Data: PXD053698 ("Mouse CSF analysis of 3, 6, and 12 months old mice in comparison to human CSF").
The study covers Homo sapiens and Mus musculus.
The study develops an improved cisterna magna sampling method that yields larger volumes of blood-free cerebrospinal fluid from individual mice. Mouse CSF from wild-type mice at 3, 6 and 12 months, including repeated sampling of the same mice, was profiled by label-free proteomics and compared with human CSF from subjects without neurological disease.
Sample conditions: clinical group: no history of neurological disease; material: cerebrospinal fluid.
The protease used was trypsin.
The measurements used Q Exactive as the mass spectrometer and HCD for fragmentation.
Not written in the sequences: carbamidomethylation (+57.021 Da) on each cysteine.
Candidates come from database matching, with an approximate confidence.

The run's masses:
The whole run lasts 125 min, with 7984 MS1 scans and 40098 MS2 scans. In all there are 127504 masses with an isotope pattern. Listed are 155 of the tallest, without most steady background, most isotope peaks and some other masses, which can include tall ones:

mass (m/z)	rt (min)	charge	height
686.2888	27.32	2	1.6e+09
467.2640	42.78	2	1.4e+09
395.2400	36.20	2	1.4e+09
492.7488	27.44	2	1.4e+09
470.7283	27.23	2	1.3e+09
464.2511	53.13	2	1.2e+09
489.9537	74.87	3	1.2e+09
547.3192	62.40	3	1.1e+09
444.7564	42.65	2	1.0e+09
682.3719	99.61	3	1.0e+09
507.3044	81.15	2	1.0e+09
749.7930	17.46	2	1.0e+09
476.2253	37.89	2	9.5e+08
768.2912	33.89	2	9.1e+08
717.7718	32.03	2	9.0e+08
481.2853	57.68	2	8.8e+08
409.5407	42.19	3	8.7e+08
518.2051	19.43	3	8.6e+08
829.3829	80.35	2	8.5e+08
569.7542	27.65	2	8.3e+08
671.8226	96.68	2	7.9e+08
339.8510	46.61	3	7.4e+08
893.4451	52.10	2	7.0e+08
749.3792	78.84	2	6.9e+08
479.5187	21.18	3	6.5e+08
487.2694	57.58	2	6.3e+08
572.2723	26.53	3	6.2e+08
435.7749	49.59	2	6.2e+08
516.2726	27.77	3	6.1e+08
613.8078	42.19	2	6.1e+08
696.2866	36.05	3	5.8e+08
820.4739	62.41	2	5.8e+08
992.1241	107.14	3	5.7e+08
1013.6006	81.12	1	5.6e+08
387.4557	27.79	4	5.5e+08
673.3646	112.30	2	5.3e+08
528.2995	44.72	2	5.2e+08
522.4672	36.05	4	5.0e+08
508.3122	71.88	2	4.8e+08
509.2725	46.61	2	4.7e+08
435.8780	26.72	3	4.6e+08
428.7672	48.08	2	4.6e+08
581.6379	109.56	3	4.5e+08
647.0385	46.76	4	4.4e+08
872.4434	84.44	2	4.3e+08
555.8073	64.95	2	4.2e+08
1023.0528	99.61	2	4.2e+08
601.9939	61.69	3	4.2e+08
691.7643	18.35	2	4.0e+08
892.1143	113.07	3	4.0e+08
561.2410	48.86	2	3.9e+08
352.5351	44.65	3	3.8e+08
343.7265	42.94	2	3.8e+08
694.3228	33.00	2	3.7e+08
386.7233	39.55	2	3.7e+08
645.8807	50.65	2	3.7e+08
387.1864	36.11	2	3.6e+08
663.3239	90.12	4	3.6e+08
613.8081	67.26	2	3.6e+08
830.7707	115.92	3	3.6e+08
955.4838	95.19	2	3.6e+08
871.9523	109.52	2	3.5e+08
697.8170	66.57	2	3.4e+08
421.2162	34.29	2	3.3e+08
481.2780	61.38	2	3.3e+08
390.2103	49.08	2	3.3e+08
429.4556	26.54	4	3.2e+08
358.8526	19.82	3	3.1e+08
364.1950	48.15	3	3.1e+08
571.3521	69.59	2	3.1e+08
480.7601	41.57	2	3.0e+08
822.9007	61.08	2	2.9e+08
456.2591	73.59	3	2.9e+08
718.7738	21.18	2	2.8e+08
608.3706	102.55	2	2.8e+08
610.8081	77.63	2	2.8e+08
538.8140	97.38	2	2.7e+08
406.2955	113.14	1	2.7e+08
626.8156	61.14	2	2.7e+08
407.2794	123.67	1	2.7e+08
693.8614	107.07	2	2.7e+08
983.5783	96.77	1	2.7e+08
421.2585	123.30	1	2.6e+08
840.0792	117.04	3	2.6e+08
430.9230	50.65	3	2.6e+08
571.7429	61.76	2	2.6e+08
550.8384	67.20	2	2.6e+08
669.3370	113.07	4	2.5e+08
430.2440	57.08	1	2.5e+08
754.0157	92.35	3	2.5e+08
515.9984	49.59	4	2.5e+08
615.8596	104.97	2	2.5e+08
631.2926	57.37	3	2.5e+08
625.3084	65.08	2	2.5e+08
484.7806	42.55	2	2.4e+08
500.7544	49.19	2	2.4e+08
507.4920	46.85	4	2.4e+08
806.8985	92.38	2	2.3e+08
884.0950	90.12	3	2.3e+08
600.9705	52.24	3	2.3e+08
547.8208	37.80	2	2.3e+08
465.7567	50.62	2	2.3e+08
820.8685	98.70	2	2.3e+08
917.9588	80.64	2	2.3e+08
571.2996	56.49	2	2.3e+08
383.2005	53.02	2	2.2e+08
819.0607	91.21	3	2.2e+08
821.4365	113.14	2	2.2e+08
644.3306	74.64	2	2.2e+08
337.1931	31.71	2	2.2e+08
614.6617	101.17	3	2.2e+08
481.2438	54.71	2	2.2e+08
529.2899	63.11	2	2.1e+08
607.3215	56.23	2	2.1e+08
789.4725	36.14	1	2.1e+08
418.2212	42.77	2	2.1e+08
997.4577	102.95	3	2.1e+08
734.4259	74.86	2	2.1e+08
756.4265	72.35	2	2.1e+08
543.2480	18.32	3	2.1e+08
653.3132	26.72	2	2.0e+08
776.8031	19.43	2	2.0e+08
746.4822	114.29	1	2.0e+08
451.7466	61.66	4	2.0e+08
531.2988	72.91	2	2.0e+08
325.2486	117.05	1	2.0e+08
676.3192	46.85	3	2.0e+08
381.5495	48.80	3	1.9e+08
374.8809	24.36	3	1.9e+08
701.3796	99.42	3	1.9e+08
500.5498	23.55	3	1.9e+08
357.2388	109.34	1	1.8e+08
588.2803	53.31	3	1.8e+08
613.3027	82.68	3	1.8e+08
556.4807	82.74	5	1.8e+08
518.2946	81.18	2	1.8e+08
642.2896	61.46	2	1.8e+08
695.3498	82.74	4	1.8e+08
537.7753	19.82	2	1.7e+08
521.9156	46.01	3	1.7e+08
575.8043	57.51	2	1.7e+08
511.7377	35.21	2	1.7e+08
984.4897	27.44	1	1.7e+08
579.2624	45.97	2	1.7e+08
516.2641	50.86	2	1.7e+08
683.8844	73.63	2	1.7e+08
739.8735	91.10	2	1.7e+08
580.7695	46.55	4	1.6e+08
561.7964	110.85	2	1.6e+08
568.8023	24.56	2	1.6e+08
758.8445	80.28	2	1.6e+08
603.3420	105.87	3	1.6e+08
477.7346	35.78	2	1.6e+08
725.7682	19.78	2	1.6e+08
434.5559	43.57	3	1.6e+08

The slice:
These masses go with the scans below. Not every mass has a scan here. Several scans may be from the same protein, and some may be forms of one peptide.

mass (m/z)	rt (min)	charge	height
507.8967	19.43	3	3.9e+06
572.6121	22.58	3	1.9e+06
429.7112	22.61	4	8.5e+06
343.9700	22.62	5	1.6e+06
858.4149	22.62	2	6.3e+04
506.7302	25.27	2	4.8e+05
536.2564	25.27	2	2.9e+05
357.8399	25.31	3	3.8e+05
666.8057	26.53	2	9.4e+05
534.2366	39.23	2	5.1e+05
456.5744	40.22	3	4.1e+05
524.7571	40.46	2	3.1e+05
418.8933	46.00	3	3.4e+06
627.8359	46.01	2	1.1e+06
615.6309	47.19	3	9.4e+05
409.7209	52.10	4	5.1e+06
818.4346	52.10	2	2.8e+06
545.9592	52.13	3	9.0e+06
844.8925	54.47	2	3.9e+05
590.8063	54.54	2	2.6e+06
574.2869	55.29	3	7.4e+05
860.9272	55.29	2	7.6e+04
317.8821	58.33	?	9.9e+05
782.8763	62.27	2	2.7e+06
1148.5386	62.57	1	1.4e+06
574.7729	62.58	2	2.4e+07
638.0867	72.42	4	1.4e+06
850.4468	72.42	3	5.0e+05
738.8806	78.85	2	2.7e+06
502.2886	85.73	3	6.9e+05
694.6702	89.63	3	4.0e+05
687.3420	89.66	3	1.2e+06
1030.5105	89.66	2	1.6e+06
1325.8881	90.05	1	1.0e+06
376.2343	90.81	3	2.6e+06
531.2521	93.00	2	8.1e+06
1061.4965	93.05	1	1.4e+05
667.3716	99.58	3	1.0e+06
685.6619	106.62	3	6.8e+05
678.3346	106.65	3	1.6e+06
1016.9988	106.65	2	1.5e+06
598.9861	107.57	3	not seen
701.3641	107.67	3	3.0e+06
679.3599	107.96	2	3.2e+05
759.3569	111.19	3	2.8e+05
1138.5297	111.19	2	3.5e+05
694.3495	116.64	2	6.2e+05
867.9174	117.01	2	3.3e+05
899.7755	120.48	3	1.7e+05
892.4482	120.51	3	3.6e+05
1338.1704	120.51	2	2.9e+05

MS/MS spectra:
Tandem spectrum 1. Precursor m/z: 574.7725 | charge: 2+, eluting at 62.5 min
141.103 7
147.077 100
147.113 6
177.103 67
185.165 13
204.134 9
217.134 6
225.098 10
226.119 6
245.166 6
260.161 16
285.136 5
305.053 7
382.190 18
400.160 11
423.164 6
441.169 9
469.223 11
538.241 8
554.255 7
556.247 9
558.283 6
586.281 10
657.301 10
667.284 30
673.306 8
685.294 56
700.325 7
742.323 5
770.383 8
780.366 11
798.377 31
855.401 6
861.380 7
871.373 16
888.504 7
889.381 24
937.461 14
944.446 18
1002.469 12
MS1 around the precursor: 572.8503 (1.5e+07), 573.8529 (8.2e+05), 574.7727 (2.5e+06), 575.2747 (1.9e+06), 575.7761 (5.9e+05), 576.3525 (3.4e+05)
Annotation: 147.077 is y1 +Q | 260.161 is y2 +I | 700.325 is y6 | 944.446 is y8 +PF | 586.281 is b5 | 673.306 is b6 +S | 889.381 is b8 +SE | 1002.469 is b9 +I | 742.323 is b7-H2O | 871.373 is b8-H2O | 177.103 is a2 | 558.283 is a5 | 225.098 is int HS | 285.136 is int FH | 382.190 is int PFH | 469.223 is int PFHS | 556.247 is int PFHSS | 685.294 is int PFHSSE
Suggested sequence: GFPFHSSEIQ
Certainty: high, 99%
Source protein: Amyloid beta precursor like protein 1 (APLP1, P51693)

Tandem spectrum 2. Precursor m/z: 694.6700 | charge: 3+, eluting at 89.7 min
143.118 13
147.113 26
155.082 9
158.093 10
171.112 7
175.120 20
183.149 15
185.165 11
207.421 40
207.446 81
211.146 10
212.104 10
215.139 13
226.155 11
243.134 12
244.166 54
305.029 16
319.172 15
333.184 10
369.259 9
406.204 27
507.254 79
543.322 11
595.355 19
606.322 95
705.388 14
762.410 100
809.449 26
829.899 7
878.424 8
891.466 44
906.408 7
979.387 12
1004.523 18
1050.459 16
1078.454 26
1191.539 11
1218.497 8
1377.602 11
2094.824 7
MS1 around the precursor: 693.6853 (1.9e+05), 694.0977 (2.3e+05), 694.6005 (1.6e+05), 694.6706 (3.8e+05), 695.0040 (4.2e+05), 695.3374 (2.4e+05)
Annotation: 175.120 is y1 +R | 319.172 is y3 +GS | 406.204 is y4 +S | 507.254 is y5 +T | 606.322 is y6 +V | 705.388 is y7 +V | 762.410 is y8 +G | 891.466 is y9 +E | 1004.523 is y10 +L | 979.387 is b11 | 1078.454 is b12 +V | 1191.539 is b13 +L | 1377.602 is b15 +EG | 158.093 is y1-NH3 | 1050.459 is a12 | 155.082 is int GP | 212.104 is int GGP | 215.139 is int LE-CO | 243.134 is int LE
Suggested sequence: GDSGGPLVCGGVLEGVVTSGSR with a sodium ion in place of a proton (+21.982 Da); the site is not settled
Certainty: low, 40%
Source protein: Complement factor D (CFD, P00746), if the peptide is right

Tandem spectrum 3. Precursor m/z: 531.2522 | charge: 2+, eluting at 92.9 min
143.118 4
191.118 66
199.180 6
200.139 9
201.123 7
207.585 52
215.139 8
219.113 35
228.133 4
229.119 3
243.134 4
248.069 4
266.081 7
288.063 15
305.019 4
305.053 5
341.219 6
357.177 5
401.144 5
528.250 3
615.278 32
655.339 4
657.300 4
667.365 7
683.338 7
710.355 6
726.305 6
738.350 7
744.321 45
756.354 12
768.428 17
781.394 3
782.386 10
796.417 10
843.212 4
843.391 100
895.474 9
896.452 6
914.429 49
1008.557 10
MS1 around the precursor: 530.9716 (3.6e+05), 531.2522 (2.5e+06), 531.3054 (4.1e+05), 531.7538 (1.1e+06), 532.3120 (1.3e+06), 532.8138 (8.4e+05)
Annotation: 266.081 is y2 +CS | 744.321 is y6 | 843.391 is y7 +V | 914.429 is y8 +A | 219.113 is b2 +FA | 683.338 is b6 | 796.417 is b7 +I | 248.069 is y2-H2O | 726.305 is y6-H2O | 191.118 is a2 | 655.339 is a6 | 768.428 is a7 | 215.139 is int TL
Suggested sequence: FAVETLICS + a sodium ion in place of a proton (+21.982 Da) (site open)
Certainty: fairly high, 90%
Source protein: Integral membrane protein 2B (Itm2b, O89051, Mus musculus)

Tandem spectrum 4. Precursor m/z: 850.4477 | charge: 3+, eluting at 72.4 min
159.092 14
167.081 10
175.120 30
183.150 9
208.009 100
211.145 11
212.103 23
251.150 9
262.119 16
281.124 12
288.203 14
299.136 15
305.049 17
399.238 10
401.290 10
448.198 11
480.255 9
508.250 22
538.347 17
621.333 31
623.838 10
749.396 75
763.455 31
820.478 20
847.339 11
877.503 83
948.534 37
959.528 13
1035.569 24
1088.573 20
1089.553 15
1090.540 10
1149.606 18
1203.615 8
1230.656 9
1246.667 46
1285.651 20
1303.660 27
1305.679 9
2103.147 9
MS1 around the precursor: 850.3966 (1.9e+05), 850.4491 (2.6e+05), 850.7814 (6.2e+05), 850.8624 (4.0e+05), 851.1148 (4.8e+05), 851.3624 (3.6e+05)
Annotation: 175.120 is y1 +R | 288.203 is y2 +L | 401.290 is y3 +I | 538.347 is y4 +H | 763.455 is y7 +PGA | 820.478 is y8 +G | 877.503 is y9 +G | 948.534 is y10 +A | 1035.569 is y11 +S | 1149.606 is y12 +N | 1246.667 is y13 +P | 623.838 is y13 2+ | 508.250 is b5 | 621.333 is b6 +L | 749.396 is b7 +Q | 959.528 is b9 +PL | 1088.573 is b10 +E | 1303.660 is b13 +GGT | 1285.651 is b13-H2O | 480.255 is a5 | 183.150 is int PL-CO | 211.145 is int PL | 212.103 is int PN | 251.150 is int LH | 281.124 is int PNS-H2O | 299.136 is int PNS
Suggested sequence: GAELHLQPLEGGTPNSAGGPGAHILR
Certainty: high, 99%
Source protein: A disintegrin and metalloproteinase with thrombospondin motifs 4 (ADAMTS4, O75173)

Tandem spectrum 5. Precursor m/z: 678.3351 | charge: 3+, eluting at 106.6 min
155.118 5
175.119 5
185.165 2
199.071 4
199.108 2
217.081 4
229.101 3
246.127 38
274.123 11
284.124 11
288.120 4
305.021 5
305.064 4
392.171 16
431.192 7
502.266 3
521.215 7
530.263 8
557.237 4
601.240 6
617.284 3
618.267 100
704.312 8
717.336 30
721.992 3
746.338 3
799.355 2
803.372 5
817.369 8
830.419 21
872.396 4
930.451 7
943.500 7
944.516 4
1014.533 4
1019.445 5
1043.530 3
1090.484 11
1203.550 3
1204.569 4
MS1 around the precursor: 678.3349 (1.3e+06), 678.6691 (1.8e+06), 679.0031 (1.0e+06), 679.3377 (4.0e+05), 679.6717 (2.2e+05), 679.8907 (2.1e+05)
Annotation: 175.119 is y1 +R | 392.171 is y3 +GC | 521.215 is y4 +E | 618.267 is y5 +P | 717.336 is y6 +V | 830.419 is y7 +L | 943.500 is y8 +L | 1014.533 is y9 +A | 274.123 is b2 +CL | 557.237 is b5 +PGE | 704.312 is b6 +F | 803.372 is b7 +V | 1019.445 is b9 +SE | 1090.484 is b10 +A | 1203.550 is b11 +L | 601.240 is y5-NH3 | 872.396 is b8-H2O | 246.127 is a2 | 199.071 is int SE-H2O | 217.081 is int SE | 284.124 is int PGE | 288.120 is int SEA | 431.192 is int PGEF | 530.263 is int PGEFV
Suggested sequence: CLPGEFVSEALLVPEGCR
Certainty: high, 99%
Source protein: Amyloid beta precursor like protein 1 (APLP1, P51693)

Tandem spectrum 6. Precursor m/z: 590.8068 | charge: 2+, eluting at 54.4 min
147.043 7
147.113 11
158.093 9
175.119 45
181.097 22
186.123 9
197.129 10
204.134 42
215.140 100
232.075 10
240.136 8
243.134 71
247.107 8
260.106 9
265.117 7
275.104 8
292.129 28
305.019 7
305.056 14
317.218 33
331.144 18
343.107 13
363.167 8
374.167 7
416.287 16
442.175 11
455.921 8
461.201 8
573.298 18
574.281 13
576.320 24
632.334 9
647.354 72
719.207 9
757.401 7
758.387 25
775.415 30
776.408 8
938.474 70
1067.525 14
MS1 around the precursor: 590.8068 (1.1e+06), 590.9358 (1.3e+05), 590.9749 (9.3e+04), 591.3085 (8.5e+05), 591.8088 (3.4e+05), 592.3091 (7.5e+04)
Annotation: 147.113 is y1 +K | 204.134 is y2 +G | 317.218 is y3 +L | 416.287 is y4 +V | 576.320 is y5 +C | 647.354 is y6 +A | 775.415 is y7 +Q | 938.474 is y8 +Y | 1067.525 is y9 +E | 243.134 is b2 +LE | 186.123 is y2-H2O | 758.387 is y7-NH3 | 215.140 is a2 | 232.075 is int AC | 260.106 is int CV | 292.129 is int YQ | 331.144 is int ACV | 363.167 is int YQA
Suggested sequence: LEYQACVLGK
Certainty: high, 99%
Source protein: Testican-3 (SPOCK3, Q9BQ16)

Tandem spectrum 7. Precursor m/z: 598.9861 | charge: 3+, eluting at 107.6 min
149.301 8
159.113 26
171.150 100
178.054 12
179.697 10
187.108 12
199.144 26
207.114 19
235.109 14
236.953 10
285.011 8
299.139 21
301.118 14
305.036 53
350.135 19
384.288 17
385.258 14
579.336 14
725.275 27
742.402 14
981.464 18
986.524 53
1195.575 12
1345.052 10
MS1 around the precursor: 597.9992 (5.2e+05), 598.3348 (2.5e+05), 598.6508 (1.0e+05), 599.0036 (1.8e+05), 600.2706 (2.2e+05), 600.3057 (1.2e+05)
Annotation: nothing assigned
Suggested sequence: none found

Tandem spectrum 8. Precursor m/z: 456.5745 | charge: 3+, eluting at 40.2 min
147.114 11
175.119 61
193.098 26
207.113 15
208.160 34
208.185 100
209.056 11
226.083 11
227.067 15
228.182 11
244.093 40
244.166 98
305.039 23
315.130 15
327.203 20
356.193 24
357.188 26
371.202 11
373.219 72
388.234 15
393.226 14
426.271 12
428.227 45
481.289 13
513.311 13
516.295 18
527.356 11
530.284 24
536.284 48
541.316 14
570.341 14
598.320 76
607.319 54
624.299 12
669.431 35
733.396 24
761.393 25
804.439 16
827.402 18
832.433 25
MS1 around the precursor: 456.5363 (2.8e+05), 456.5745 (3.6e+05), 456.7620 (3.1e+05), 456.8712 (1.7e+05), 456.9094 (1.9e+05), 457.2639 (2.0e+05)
Annotation: 175.119 is y1 +R | 373.219 is y3 +PT | 536.284 is y4 +Y | 607.319 is y5 +A | 827.402 is y7 +GY | 357.188 is b3 +RAE | 428.227 is b4 +A | 541.316 is b5 +I | 761.393 is b7 +GY | 832.433 is b8 +A | 356.193 is y3-NH3 | 513.311 is a5 | 733.396 is a7 | 804.439 is a8
Suggested sequence: RAEAIGYAYPTR
Certainty: high, 99%
Source protein: UPF0764 protein C16orf89 (C16orf89, Q6UX73)

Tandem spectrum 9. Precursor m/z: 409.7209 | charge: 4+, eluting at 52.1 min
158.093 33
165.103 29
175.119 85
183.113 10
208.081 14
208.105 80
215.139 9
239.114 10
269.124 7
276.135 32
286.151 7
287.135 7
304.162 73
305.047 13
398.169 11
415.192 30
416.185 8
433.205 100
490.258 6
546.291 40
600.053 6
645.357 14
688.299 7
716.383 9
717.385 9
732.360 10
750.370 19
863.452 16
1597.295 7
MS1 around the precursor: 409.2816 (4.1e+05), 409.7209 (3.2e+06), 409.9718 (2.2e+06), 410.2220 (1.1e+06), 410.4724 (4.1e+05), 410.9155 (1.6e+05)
Annotation: 175.119 is y1 +R | 304.162 is y2 +E | 433.205 is y3 +E | 546.291 is y4 +I | 645.357 is y5 +V | 276.135 is b2 +FQ | 750.370 is b6 | 863.452 is b7 +L | 158.093 is y1-NH3 | 286.151 is y2-H2O | 287.135 is y2-NH3 | 415.192 is y3-H2O | 732.360 is b6-H2O | 239.114 is int HT
Suggested sequence: FQVHTHLQVIEER
Certainty: high, 99%
Source protein: Amyloid beta precursor like protein 1 (APLP1, P51693)

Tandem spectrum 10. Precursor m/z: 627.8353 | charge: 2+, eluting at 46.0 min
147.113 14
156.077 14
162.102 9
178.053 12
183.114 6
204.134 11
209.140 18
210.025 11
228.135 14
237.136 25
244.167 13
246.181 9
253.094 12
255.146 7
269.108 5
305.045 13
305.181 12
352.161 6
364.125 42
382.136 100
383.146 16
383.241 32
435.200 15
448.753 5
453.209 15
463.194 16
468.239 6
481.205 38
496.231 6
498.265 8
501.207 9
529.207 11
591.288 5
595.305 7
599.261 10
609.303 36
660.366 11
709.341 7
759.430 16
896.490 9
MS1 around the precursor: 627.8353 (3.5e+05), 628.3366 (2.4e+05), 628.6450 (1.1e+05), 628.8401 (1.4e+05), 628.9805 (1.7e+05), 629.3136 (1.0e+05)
Annotation: 147.113 is y1 +K | 204.134 is y2 +G | 305.181 is y3 +T | 660.366 is y6 +NIQ | 759.430 is y7 +V | 896.490 is y8 +H | 448.753 is y8 2+ | 228.135 is b2 +LN | 496.231 is b4 +MH | 595.305 is b5 +V | 709.341 is b6 +N | 468.239 is a4
Suggested sequence: LNMHVNIQTGK
Certainty: high, 99%
Source protein: Amyloid beta precursor like protein 2 (APLP2, Q06481)

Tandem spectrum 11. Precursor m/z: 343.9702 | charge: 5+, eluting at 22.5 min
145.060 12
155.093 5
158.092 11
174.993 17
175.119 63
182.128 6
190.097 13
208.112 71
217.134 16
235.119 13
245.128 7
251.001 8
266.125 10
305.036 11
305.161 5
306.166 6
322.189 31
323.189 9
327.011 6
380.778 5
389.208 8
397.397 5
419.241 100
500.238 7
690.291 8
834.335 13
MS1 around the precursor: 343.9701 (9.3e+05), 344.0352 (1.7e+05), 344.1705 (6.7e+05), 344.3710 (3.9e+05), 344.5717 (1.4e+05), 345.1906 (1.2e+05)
Annotation: 175.119 is y1 +R | 322.189 is y2 +F | 419.241 is y3 +P | 145.060 is b2 +SG | 834.335 is b8 | 158.092 is y1-NH3 | 305.161 is y2-NH3 | 217.134 is int PF-CO | 235.119 is int HP | 245.128 is int PF | 266.125 is int HQ | 500.238 is int PHHQ
Suggested sequence: SGSCAHPHHQVVPFR
Certainty: fairly high, 90%
Source protein: Amyloid beta precursor like protein 1 (APLP1, P51693)

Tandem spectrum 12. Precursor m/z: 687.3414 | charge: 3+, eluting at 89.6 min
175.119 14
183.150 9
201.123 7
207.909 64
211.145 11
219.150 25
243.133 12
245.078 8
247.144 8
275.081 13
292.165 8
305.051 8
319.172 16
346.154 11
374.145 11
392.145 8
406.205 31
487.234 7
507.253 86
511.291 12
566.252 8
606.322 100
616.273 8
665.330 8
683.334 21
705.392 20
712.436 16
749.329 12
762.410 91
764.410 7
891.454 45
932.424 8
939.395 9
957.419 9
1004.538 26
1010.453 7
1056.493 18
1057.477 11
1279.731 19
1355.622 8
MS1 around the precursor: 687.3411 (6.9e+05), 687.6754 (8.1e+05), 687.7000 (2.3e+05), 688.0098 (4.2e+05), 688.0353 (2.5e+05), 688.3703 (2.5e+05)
Annotation: 175.119 is y1 +R | 319.172 is y3 +GS | 406.205 is y4 +S | 507.253 is y5 +T | 606.322 is y6 +V | 705.392 is y7 +V | 762.410 is y8 +G | 891.454 is y9 +E | 1004.538 is y10 +L | 683.334 is b8 | 957.419 is b11 +CGG | 1355.622 is b15 | 566.252 is b7-H2O | 665.330 is b8-H2O | 939.395 is b11-H2O | 183.150 is int PL-CO | 201.123 is int VT | 211.145 is int PL | 243.133 is int LE | 275.081 is int CGG
Suggested sequence: GDSGGPLVCGGVLEGVVTSGSR
Certainty: high, 99%
Source protein: Complement factor D (CFD, P00746)

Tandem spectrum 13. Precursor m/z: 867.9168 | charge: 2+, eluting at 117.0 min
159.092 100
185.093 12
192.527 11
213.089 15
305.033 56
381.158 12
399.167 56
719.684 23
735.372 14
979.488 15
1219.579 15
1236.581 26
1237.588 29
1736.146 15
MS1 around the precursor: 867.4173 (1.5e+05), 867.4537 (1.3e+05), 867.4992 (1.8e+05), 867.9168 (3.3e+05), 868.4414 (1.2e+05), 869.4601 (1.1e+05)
Annotation: 735.372 is y6 | 979.488 is y8 +LM | 1236.581 is y10 +QE | 213.089 is b2 +DP | 399.167 is b3 +W | 1219.579 is y10-NH3 | 381.158 is b3-H2O | 185.093 is a2 | 159.092 is immonium W | 1237.588 is y10 iso1
Suggested sequence: DPWVQELMSCLDLK with an M+1 precursor
Certainty: fairly high, 90%
Source protein: C-X-C motif chemokine 16 (CXCL16, Q9H2A7)

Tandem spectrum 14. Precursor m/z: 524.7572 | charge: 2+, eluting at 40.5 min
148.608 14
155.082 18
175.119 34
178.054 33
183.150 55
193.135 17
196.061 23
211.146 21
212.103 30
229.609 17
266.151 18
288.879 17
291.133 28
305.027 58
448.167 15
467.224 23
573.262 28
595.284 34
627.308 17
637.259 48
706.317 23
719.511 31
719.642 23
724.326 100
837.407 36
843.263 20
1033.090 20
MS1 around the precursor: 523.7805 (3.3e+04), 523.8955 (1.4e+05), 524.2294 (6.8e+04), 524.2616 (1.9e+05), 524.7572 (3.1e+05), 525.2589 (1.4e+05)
Annotation: 175.119 is y1 +R | 467.224 is y3 +YE | 595.284 is y4 +Q | 724.326 is y5 +E | 837.407 is y6 +L | 212.103 is b2 +NP | 706.317 is y5-H2O
Suggested sequence: NPLEQYER
Certainty: high, 99%
Source protein: Amyloid beta precursor like protein 1 (APLP1, P51693)

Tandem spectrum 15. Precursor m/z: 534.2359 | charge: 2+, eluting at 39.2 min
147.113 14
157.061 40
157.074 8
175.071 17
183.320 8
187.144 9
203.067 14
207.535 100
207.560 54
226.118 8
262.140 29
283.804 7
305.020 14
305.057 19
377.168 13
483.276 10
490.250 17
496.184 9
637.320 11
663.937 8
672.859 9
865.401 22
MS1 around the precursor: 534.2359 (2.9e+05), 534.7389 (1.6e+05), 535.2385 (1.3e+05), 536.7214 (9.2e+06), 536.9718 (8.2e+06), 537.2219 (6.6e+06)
Annotation: 147.113 is y1 +K | 262.140 is y2 +D | 377.168 is y3 +D | 490.250 is y4 +L | 637.320 is y5 +F | 865.401 is y8 +GGN | 203.067 is b2 +SD | 175.071 is a2
Suggested sequence: SDGGNFLDDK
Certainty: high, 99%
Source protein: Testican-3 (SPOCK3, Q9BQ16)

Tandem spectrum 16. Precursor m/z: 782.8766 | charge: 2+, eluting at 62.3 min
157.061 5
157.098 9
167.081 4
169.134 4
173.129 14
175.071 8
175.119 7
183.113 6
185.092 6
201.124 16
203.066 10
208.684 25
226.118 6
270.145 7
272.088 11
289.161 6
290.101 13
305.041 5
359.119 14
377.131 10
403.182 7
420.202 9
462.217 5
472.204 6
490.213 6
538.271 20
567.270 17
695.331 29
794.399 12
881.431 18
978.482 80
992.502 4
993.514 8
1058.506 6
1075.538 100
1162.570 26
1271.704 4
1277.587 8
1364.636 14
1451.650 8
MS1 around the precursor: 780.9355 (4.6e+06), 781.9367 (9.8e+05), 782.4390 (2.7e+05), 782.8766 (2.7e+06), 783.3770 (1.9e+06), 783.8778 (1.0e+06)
Annotation: 175.119 is y1 +R | 289.161 is y2 +N | 420.202 is y3 +M | 567.270 is y4 +F | 695.331 is y5 +Q | 794.399 is y6 +V | 881.431 is y7 +S | 978.482 is y8 +P | 1075.538 is y9 +P | 538.271 is y9 2+ | 1162.570 is y10 +S | 1277.587 is y11 +D | 1364.636 is y12 +S | 1451.650 is y13 +S | 201.124 is b2 +IS | 403.182 is b4 +SD | 490.213 is b5 +S | 1058.506 is y9-NH3 | 183.113 is b2-H2O | 270.145 is b3-H2O | 472.204 is b5-H2O | 173.129 is a2 | 462.217 is a5 | 157.061 is int SS-H2O | 157.098 is int SP-CO | 167.081 is int SP-H2O | 175.071 is int SS | 185.092 is int SP | 203.066 is int SD | 272.088 is int SSD-H2O | 290.101 is int SSD | 377.131 is int SSDS
Suggested sequence: ISSDSPPSVQFMNR
Certainty: high, 99%
Source protein: C-X-C motif chemokine 16 (CXCL16, Q9H2A7)

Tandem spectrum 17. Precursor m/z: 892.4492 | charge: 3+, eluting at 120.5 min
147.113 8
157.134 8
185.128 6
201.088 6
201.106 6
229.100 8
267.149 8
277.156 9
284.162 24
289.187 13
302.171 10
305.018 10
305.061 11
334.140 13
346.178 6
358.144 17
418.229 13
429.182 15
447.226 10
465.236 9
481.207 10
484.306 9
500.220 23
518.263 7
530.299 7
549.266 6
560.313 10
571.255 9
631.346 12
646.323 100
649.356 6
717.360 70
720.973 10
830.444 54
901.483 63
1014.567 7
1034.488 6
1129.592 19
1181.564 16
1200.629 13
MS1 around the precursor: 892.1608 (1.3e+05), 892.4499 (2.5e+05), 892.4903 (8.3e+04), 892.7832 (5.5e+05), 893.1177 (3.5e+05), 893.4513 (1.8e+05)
Annotation: 147.113 is y1 +K | 289.187 is y3 +AA | 418.229 is y4 +E | 549.266 is y5 +M | 646.323 is y6 +P | 717.360 is y7 +A | 830.444 is y8 +L | 901.483 is y9 +A | 1014.567 is y10 +I | 1129.592 is y11 +D | 1200.629 is y12 +A | 302.171 is b3 +TSL | 465.236 is b4 +Y | 649.356 is b6 +LA | 1181.564 is b12 | 201.106 is y4-NH3 2+ | 284.162 is b3-H2O | 447.226 is b4-H2O | 560.313 is b5-H2O | 631.346 is b6-H2O | 157.134 is int LA-CO | 185.128 is int LA | 201.088 is int AE | 229.100 is int PM | 277.156 is int LY | 334.140 is int FAD | 358.144 is int PME | 429.182 is int APME | 481.207 is int FFAD | 500.220 is int PMEAA
Suggested sequence: TSLYLASSASAEFFADIALAPMEAAK
Certainty: high, 99%
Source protein: Solute carrier family 25 member 3 (Slc25a3, Q8VEM8, Mus musculus)

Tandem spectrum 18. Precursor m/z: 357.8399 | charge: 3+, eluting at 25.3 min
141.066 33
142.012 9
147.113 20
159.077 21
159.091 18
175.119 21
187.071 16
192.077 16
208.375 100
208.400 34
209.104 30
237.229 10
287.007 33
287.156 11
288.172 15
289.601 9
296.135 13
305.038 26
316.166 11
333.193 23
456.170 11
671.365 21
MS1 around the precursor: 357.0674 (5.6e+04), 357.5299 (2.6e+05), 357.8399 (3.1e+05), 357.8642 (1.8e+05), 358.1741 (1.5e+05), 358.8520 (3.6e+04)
Annotation: 147.113 is y1 +K | 333.193 is y2 +W | 209.104 is b2 +AH | 296.135 is b3 +S | 456.170 is b4 +C | 316.166 is y2-NH3 | 159.091 is immonium W
Suggested sequence: AHSCPSVWK
Certainty: fairly high, 90%
Source protein: Vitamin K-dependent protein S (PROS1, P07225)

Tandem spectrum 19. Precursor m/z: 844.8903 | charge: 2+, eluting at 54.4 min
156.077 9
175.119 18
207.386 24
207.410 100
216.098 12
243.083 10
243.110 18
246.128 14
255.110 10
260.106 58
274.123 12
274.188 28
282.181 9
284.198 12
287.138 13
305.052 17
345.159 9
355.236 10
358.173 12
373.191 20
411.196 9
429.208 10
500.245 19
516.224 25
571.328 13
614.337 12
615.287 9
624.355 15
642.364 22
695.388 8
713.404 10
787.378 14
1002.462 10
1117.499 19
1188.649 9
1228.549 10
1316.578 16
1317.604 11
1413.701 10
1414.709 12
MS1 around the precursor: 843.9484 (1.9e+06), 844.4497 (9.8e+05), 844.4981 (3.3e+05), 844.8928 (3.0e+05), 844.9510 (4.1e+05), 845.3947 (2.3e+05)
Annotation: 156.077 is y1 +H | 243.110 is y2 +S | 516.224 is y4 +CI | 615.287 is y5 +V | 787.378 is y7 +TA | 1002.462 is y9 +SQ | 1117.499 is y10 +D | 1316.578 is y12 +AQ | 260.106 is b2 +VC | 373.191 is b3 +I | 345.159 is int CIA
Suggested sequence: VCIAQDSQTAVCISH
Certainty: high, 99%
Source protein: Testican-3 (SPOCK3, Q9BQ16)

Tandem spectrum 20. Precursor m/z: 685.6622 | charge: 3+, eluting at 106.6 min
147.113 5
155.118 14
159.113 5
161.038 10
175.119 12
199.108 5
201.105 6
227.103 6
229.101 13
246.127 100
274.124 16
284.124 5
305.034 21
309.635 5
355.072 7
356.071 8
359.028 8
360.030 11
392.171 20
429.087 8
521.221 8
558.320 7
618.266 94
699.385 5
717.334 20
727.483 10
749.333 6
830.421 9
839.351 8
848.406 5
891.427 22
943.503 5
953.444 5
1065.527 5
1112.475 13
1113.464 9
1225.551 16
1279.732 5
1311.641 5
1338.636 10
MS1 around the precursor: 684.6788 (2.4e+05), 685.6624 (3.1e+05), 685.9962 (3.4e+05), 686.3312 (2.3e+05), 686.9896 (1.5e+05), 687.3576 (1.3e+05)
Annotation: 175.119 is y1 +R | 392.171 is y3 +GC | 618.266 is y5 +PE | 309.635 is y5 2+ | 717.334 is y6 +V | 830.421 is y7 +L | 943.503 is y8 +L | 891.427 is y16 2+ | 274.124 is b2 +CL | 1112.475 is b10 | 1225.551 is b11 +L | 1338.636 is b12 +L | 246.127 is a2 | 199.108 is int PE-CO | 227.103 is int PE | 284.124 is int PEG
Suggested sequence: CLPGEFVSEALLVPEGCR + a sodium ion in place of a proton (+21.982 Da) (site open)
Certainty: low, 40%
Source protein: Amyloid beta precursor like protein 1 (APLP1, P51693), if the peptide is right

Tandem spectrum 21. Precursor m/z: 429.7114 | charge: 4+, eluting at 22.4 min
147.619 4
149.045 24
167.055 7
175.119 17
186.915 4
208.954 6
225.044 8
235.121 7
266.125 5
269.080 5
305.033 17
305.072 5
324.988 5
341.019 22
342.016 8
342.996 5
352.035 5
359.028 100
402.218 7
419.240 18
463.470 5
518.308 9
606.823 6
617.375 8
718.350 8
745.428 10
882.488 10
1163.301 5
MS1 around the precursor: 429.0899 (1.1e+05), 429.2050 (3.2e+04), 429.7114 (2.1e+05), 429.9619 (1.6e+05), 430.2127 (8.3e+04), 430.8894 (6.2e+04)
Annotation: 175.119 is y1 +R | 419.240 is y3 +PF | 518.308 is y4 +V | 617.375 is y5 +V | 745.428 is y6 +Q | 882.488 is y7 +H | 402.218 is y3-NH3
Suggested sequence: SGSCAHPHHQVVPFR
Certainty: fairly high, 90%
Source protein: Amyloid beta precursor like protein 1 (APLP1, P51693)

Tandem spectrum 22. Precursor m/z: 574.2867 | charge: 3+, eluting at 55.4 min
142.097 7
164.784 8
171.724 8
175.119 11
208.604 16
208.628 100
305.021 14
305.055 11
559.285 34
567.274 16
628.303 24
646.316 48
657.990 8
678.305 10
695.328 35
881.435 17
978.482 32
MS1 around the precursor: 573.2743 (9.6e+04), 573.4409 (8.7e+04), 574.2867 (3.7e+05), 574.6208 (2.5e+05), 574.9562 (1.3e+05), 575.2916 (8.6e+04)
Relative to scan 16, this peptide measures about 156.10 Da heavier. The peaks in common include scan 16's y1, y4, y5, y7 and y8. Moved by the same mass: scan 16's b4 to 559.285 (b5 here), b5 to 646.316 (b6 here).
Annotation: 175.119 is y1 +R | 567.274 is y4 +FMN | 695.328 is y5 +Q | 881.435 is y7 +SV | 978.482 is y8 +P | 559.285 is b5 | 646.316 is b6 +S | 678.305 is y5-NH3 | 628.303 is b6-H2O
Suggested sequence: RISSDSPPSVQFMNR
Certainty: high, 99%
Source protein: C-X-C motif chemokine 16 (CXCL16, Q9H2A7)

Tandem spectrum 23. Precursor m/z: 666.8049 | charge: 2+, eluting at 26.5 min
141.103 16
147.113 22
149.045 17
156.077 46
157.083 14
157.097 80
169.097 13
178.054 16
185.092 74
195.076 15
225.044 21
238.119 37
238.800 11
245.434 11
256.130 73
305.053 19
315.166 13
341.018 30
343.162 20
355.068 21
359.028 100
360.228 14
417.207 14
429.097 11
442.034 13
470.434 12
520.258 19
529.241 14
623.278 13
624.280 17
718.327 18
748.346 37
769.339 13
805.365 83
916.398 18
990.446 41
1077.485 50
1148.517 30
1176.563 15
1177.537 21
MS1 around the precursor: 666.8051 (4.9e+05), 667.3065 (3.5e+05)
Annotation: 147.113 is y1 +K | 360.228 is y3 +NV | 520.258 is y4 +C | 748.346 is y6 +PM | 805.365 is y7 +G | 990.446 is y9 +GQ | 1077.485 is y10 +S | 1148.517 is y11 +A | 623.278 is y12 2+ +P | 185.092 is b2 +SP | 256.130 is b3 +A | 343.162 is b4 +S | 916.398 is y8-NH3 | 238.119 is b3-H2O | 157.097 is a2 | 315.166 is a4 | 141.103 is int PA-CO | 169.097 is int PA
Suggested sequence: SPASGQGPMCNVK
Certainty: high, 99%
Source protein: A disintegrin and metalloproteinase with thrombospondin motifs 4 (ADAMTS4, O75173)

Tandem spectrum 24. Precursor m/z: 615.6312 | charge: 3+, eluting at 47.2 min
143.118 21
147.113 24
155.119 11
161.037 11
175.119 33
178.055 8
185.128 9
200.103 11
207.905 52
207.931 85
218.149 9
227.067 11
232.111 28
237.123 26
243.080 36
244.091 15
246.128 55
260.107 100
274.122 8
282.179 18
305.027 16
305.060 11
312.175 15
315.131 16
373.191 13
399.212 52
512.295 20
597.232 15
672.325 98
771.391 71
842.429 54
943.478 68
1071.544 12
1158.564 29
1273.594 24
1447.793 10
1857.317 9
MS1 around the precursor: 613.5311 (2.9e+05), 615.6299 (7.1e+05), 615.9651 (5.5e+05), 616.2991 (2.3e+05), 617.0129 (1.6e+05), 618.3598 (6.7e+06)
Against scan 19, the neutral mass is about 156.11 Da heavier. The peaks in common include scan 19's b2 and b3. Shifted by that mass: scan 19's y1 to 312.175 (y2 here), y2 to 399.212 (y3 here), y4 to 672.325 (y5 here), y5 to 771.391 (y6 here), y7 to 943.478 (y8 here).
Annotation: 175.119 is y1 +R | 312.175 is y2 +H | 399.212 is y3 +S | 512.295 is y4 +I | 672.325 is y5 +C | 771.391 is y6 +V | 842.429 is y7 +A | 943.478 is y8 +T | 1071.544 is y9 +Q | 1158.564 is y10 +S | 1273.594 is y11 +D | 260.107 is b2 +VC | 373.191 is b3 +I | 232.111 is a2 | 185.128 is int IA | 200.103 is int AQ | 244.091 is int QD | 246.128 is int CI-CO | 274.122 is int CI | 315.131 is int AQD
Suggested sequence: VCIAQDSQTAVCISHR
Certainty: high, 99%
Source protein: Testican-3 (SPOCK3, Q9BQ16)

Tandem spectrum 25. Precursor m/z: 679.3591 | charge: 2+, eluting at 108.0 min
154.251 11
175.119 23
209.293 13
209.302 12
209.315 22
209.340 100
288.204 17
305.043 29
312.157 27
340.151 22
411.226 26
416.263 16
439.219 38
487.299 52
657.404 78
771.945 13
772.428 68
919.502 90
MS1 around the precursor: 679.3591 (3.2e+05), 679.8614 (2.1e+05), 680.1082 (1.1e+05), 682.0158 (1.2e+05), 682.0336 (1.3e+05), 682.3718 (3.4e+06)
Annotation: 175.119 is y1 +R | 288.204 is y2 +I | 416.263 is y3 +Q | 487.299 is y4 +A | 657.404 is y6 +GI | 772.428 is y7 +D | 919.502 is y8 +F | 340.151 is b3 +[Gln->pyro-Glu]-QDI | 439.219 is b4 +V | 312.157 is a3 | 411.226 is a4
Suggested sequence: [Gln->pyro-Glu]-QDIVFDGIAQIR
Certainty: high, 99%
Source protein: 72 kDa type IV collagenase (MMP2, P08253)

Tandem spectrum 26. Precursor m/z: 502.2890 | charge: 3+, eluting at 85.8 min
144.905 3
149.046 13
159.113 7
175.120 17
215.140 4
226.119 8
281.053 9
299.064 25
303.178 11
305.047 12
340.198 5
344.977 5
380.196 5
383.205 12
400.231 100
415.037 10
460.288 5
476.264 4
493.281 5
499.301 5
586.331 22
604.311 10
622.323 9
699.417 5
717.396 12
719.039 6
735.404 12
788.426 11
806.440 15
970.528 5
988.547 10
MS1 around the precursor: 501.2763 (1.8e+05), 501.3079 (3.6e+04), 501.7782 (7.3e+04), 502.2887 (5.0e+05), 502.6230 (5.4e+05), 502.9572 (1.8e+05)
Annotation: 175.120 is y1 +R | 303.178 is y3 +GA | 400.231 is y4 +P | 499.301 is y5 +V | 586.331 is y6 +S | 699.417 is y7 +L | 493.281 is b4 | 622.323 is b5 +E | 735.404 is b6 +L | 806.440 is b7 +A | 383.205 is y4-NH3 | 604.311 is b5-H2O | 717.396 is b6-H2O | 788.426 is b7-H2O | 988.547 is b9-H2O | 215.140 is a2 | 226.119 is int PGA | 380.196 is int LHE
Suggested sequence: ELLHELALSVPGAR
Certainty: high, 99%
Source protein: V-set and transmembrane domain-containing protein 2B (VSTM2B, A6NLU5)

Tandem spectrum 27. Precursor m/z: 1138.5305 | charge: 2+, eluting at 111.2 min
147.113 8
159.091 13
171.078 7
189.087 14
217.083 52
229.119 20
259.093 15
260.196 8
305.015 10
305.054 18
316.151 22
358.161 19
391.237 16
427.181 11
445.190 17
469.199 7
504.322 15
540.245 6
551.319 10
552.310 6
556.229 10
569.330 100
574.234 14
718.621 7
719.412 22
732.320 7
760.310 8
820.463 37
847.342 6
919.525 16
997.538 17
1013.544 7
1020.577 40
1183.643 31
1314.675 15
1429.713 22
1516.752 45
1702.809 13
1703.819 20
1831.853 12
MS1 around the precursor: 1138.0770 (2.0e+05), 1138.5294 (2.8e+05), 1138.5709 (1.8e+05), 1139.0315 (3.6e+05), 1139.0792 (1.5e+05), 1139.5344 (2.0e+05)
Annotation: 147.113 is y1 +K | 260.196 is y2 +L | 391.237 is y3 +M | 504.322 is y4 +L | 719.412 is y6 +SQ | 820.463 is y7 +T | 919.525 is y8 +V | 1020.577 is y9 +T | 1183.643 is y10 +Y | 1314.675 is y11 +M | 1429.713 is y12 +D | 1516.752 is y13 +S | 1702.809 is y14 +W | 1831.853 is y15 +E | 217.083 is b2 +SE | 316.151 is b3 +V | 445.190 is b4 +E | 574.234 is b5 +E | 760.310 is b6 +W | 847.342 is b7 +S | 427.181 is b4-H2O | 556.229 is b5-H2O | 189.087 is a2 | 732.320 is a6 | 229.119 is int EV | 259.093 is int EE | 358.161 is int EVE | 159.091 is immonium W | 1703.819 is y14 iso1
Suggested sequence: SEVEEWSDMYTVTSQLMLK
Certainty: high, 99%
Source protein: Cell adhesion molecule 1 (CADM1, Q9BY67)

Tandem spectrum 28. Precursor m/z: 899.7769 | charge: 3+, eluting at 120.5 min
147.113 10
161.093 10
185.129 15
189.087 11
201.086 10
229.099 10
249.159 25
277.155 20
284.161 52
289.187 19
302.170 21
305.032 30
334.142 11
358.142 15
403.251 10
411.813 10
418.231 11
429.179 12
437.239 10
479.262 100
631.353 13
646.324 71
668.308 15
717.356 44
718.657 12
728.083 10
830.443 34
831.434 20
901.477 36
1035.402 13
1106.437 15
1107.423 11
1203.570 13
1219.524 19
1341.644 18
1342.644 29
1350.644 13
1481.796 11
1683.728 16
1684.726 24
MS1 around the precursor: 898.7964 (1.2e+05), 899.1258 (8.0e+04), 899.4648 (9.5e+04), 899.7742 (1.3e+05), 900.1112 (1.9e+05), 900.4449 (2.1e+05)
Annotation: 147.113 is y1 +K | 289.187 is y3 +AA | 418.231 is y4 +E | 646.324 is y6 +PM | 717.356 is y7 +A | 830.443 is y8 +L | 901.477 is y9 +A | 189.087 is b2 +TS | 302.170 is b3 +L | 1203.570 is b12 | 1683.728 is b16 | 284.161 is b3-H2O | 631.353 is b6-H2O | 161.093 is a2 | 185.129 is int LA | 201.086 is int EA | 229.099 is int PM | 249.159 is int LY-CO | 277.155 is int LY | 334.142 is int FAD | 358.142 is int PME | 429.179 is int APME | 1684.726 is b16 iso1
Suggested sequence: TSLYLASSASAEFFADIALAPMEAAK with a sodium ion in place of a proton (+21.982 Da); the site is not settled
Certainty: low, 40%
Source protein: Solute carrier family 25 member 3 (Slc25a3, Q8VEM8, Mus musculus), if the peptide is right

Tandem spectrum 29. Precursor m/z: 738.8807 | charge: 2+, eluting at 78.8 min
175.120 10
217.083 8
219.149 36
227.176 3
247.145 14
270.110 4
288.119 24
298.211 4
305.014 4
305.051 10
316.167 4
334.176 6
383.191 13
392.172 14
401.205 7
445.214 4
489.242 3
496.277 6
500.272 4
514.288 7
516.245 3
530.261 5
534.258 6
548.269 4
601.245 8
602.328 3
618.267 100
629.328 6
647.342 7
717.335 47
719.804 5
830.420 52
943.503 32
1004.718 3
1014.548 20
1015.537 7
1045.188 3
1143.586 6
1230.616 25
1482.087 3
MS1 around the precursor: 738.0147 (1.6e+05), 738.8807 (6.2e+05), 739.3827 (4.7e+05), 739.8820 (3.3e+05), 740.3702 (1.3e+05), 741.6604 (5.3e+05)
Compared with scan 5, this peptide measures about 556.24 Da lighter. The peaks in common include scan 5's y1, y3, y5, y6, y7, y8 and y9. Moved by the same mass: scan 5's b10 to 534.258 (b5 here).
Annotation: 175.120 is y1 +R | 392.172 is y3 +GC | 618.267 is y5 +PE | 717.335 is y6 +V | 830.420 is y7 +L | 943.503 is y8 +L | 1014.548 is y9 +A | 1143.586 is y10 +E | 1230.616 is y11 +S | 247.145 is b2 +FV | 334.176 is b3 +S | 534.258 is b5 +EA | 647.342 is b6 +L | 601.245 is y5-NH3 | 316.167 is b3-H2O | 445.214 is b4-H2O | 516.245 is b5-H2O | 629.328 is b6-H2O | 219.149 is a2 | 217.083 is int SE | 227.176 is int LL | 270.110 is int SEA-H2O | 288.119 is int SEA | 298.211 is int ALL | 383.191 is int VPEG | 401.205 is int SEAL
Suggested sequence: FVSEALLVPEGCR
Certainty: high, 99%
Source protein: Amyloid beta precursor like protein 1 (APLP1, P51693)

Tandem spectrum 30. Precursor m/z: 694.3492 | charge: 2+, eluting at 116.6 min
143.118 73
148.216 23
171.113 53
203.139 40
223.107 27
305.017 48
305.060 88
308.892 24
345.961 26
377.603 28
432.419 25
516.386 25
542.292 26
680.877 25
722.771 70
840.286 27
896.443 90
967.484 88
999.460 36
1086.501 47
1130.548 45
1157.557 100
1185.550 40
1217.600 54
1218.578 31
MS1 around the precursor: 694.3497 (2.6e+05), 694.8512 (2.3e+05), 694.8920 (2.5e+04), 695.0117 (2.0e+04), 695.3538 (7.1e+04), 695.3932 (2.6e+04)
Annotation: 203.139 is y2 +LA | 896.443 is y8 | 967.484 is y9 +A | 1130.548 is y10 +Y | 1217.600 is y11 +S | 171.113 is b2 +VA | 999.460 is b9 | 1086.501 is b10 +S | 1185.550 is b11 +V | 143.118 is a2 | 1157.557 is a11
Suggested sequence: VASYAAWIDSVLA and a sodium ion in place of a proton (+21.982 Da), position not fixed by the fragments
Certainty: fairly high, 90%
Source protein: Complement factor D (CFD, P00746)

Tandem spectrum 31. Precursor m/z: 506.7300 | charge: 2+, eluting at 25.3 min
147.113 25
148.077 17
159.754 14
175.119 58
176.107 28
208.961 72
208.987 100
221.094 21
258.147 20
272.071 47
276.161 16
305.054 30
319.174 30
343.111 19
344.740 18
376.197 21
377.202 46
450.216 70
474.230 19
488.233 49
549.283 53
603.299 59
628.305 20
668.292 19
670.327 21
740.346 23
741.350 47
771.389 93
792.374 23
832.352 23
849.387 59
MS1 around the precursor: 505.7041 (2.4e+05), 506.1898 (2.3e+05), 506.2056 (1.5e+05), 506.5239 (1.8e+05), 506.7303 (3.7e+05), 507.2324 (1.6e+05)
Annotation: 175.119 is y1 +R | 319.174 is y3 +GS | 450.216 is y4 +M | 549.283 is y5 +V | 792.374 is y7 +NE | 849.387 is y8 +G | 221.094 is b2 +YG
Suggested sequence: YGNEVMGSR
Certainty: high, 99%
Source protein: Testican-3 (SPOCK3, Q9BQ16)

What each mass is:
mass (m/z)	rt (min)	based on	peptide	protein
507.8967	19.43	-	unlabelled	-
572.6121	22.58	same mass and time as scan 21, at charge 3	SGSCAHPHHQVVPFR	APLP1
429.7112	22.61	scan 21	SGSCAHPHHQVVPFR	APLP1
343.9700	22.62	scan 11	SGSCAHPHHQVVPFR	APLP1
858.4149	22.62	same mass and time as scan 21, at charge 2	SGSCAHPHHQVVPFR	APLP1
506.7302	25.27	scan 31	YGNEVMGSR	SPOCK3
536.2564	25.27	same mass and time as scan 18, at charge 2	AHSCPSVWK	PROS1
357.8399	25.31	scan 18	AHSCPSVWK	PROS1
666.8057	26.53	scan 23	SPASGQGPMCNVK	ADAMTS4
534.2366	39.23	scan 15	SDGGNFLDDK	SPOCK3
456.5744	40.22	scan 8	RAEAIGYAYPTR	C16orf89
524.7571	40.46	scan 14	NPLEQYER	APLP1
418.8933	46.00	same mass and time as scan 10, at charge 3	LNMHVNIQTGK	APLP2
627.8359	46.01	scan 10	LNMHVNIQTGK	APLP2
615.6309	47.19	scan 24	VCIAQDSQTAVCISHR	SPOCK3
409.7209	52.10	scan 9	FQVHTHLQVIEER	APLP1
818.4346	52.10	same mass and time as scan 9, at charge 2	FQVHTHLQVIEER	APLP1
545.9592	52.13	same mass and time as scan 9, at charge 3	FQVHTHLQVIEER	APLP1
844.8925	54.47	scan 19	VCIAQDSQTAVCISH	SPOCK3
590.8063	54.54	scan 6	LEYQACVLGK	SPOCK3
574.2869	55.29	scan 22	RISSDSPPSVQFMNR	CXCL16
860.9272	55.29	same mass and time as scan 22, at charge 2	RISSDSPPSVQFMNR	CXCL16
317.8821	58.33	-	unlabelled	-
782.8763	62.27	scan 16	ISSDSPPSVQFMNR	CXCL16
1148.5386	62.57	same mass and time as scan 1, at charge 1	GFPFHSSEIQ	APLP1
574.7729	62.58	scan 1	GFPFHSSEIQ	APLP1
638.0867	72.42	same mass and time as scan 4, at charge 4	GAELHLQPLEGGTPNSAGGPGAHILR	ADAMTS4
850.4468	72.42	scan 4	GAELHLQPLEGGTPNSAGGPGAHILR	ADAMTS4
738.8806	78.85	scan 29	FVSEALLVPEGCR	APLP1
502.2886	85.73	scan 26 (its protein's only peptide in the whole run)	ELLHELALSVPGAR	VSTM2B (rests on one peptide)
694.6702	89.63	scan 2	GDSGGPLVCGGVLEGVVTSGSR with a sodium ion in place of a proton (+21.982 Da); the site is not settled (only a guess)	CFD, if the peptide is right
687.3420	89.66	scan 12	GDSGGPLVCGGVLEGVVTSGSR	CFD
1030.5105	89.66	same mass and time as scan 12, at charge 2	GDSGGPLVCGGVLEGVVTSGSR	CFD
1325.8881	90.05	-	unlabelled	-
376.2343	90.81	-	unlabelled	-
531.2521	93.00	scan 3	FAVETLICS and a sodium ion in place of a proton (+21.982 Da), position not fixed by the fragments	Itm2b
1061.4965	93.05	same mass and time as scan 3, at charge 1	FAVETLICS plus a sodium ion in place of a proton (+21.982 Da), site not determined	Itm2b
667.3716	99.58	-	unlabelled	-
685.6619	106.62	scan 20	CLPGEFVSEALLVPEGCR plus a sodium ion in place of a proton (+21.982 Da), site not determined (only a guess)	APLP1, if the peptide is right
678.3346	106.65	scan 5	CLPGEFVSEALLVPEGCR	APLP1
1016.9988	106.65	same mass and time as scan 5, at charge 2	CLPGEFVSEALLVPEGCR	APLP1
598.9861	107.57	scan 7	unlabelled	-
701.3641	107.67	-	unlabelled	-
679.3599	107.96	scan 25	[Gln->pyro-Glu]-QDIVFDGIAQIR	MMP2
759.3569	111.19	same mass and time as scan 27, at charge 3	SEVEEWSDMYTVTSQLMLK	CADM1
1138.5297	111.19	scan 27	SEVEEWSDMYTVTSQLMLK	CADM1
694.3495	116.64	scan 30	VASYAAWIDSVLA plus a sodium ion in place of a proton (+21.982 Da), site not determined	CFD
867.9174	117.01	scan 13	DPWVQELMSCLDLK with an M+1 precursor	CXCL16
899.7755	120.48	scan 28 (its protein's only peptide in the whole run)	TSLYLASSASAEFFADIALAPMEAAK plus a sodium ion in place of a proton (+21.982 Da), site not determined (only a guess)	Slc25a3, if the peptide is right (rests on one peptide)
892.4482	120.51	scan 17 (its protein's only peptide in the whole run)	TSLYLASSASAEFFADIALAPMEAAK	Slc25a3 (rests on one peptide)
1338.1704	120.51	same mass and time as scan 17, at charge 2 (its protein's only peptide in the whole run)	TSLYLASSASAEFFADIALAPMEAAK	Slc25a3 (rests on one peptide)

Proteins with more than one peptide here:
- Scans 1, 5, 9, 11, 14, 21 and 29: 6 peptides of Amyloid beta precursor like protein 1 (APLP1, P51693). These scans cover residues 125-157, 447-459, 541-548 and 557-566 of its 650 residues. Scan 20 may belong here too.
- Scans 4 and 23: 2 peptides of A disintegrin and metalloproteinase with thrombospondin motifs 4 (ADAMTS4, O75173). These scans cover residues 157-182 and 185-197 of its 837 residues.
- Scans 6, 15, 19, 24 and 31: 5 peptides of Testican-3 (SPOCK3, Q9BQ16). These scans cover residues 33-42, 100-115, 164-173 and 365-373 of its 436 residues.
- Scans 12 and 30: 2 peptides of Complement factor D (CFD, P00746). These scans cover residues 206-227 and 241-253 of its 253 residues. Scan 2 may belong here too.
- Scans 13, 16 and 22: 3 peptides of C-X-C motif chemokine 16 (CXCL16, Q9H2A7). These scans cover residues 43-57 and 87-100 of its 254 residues.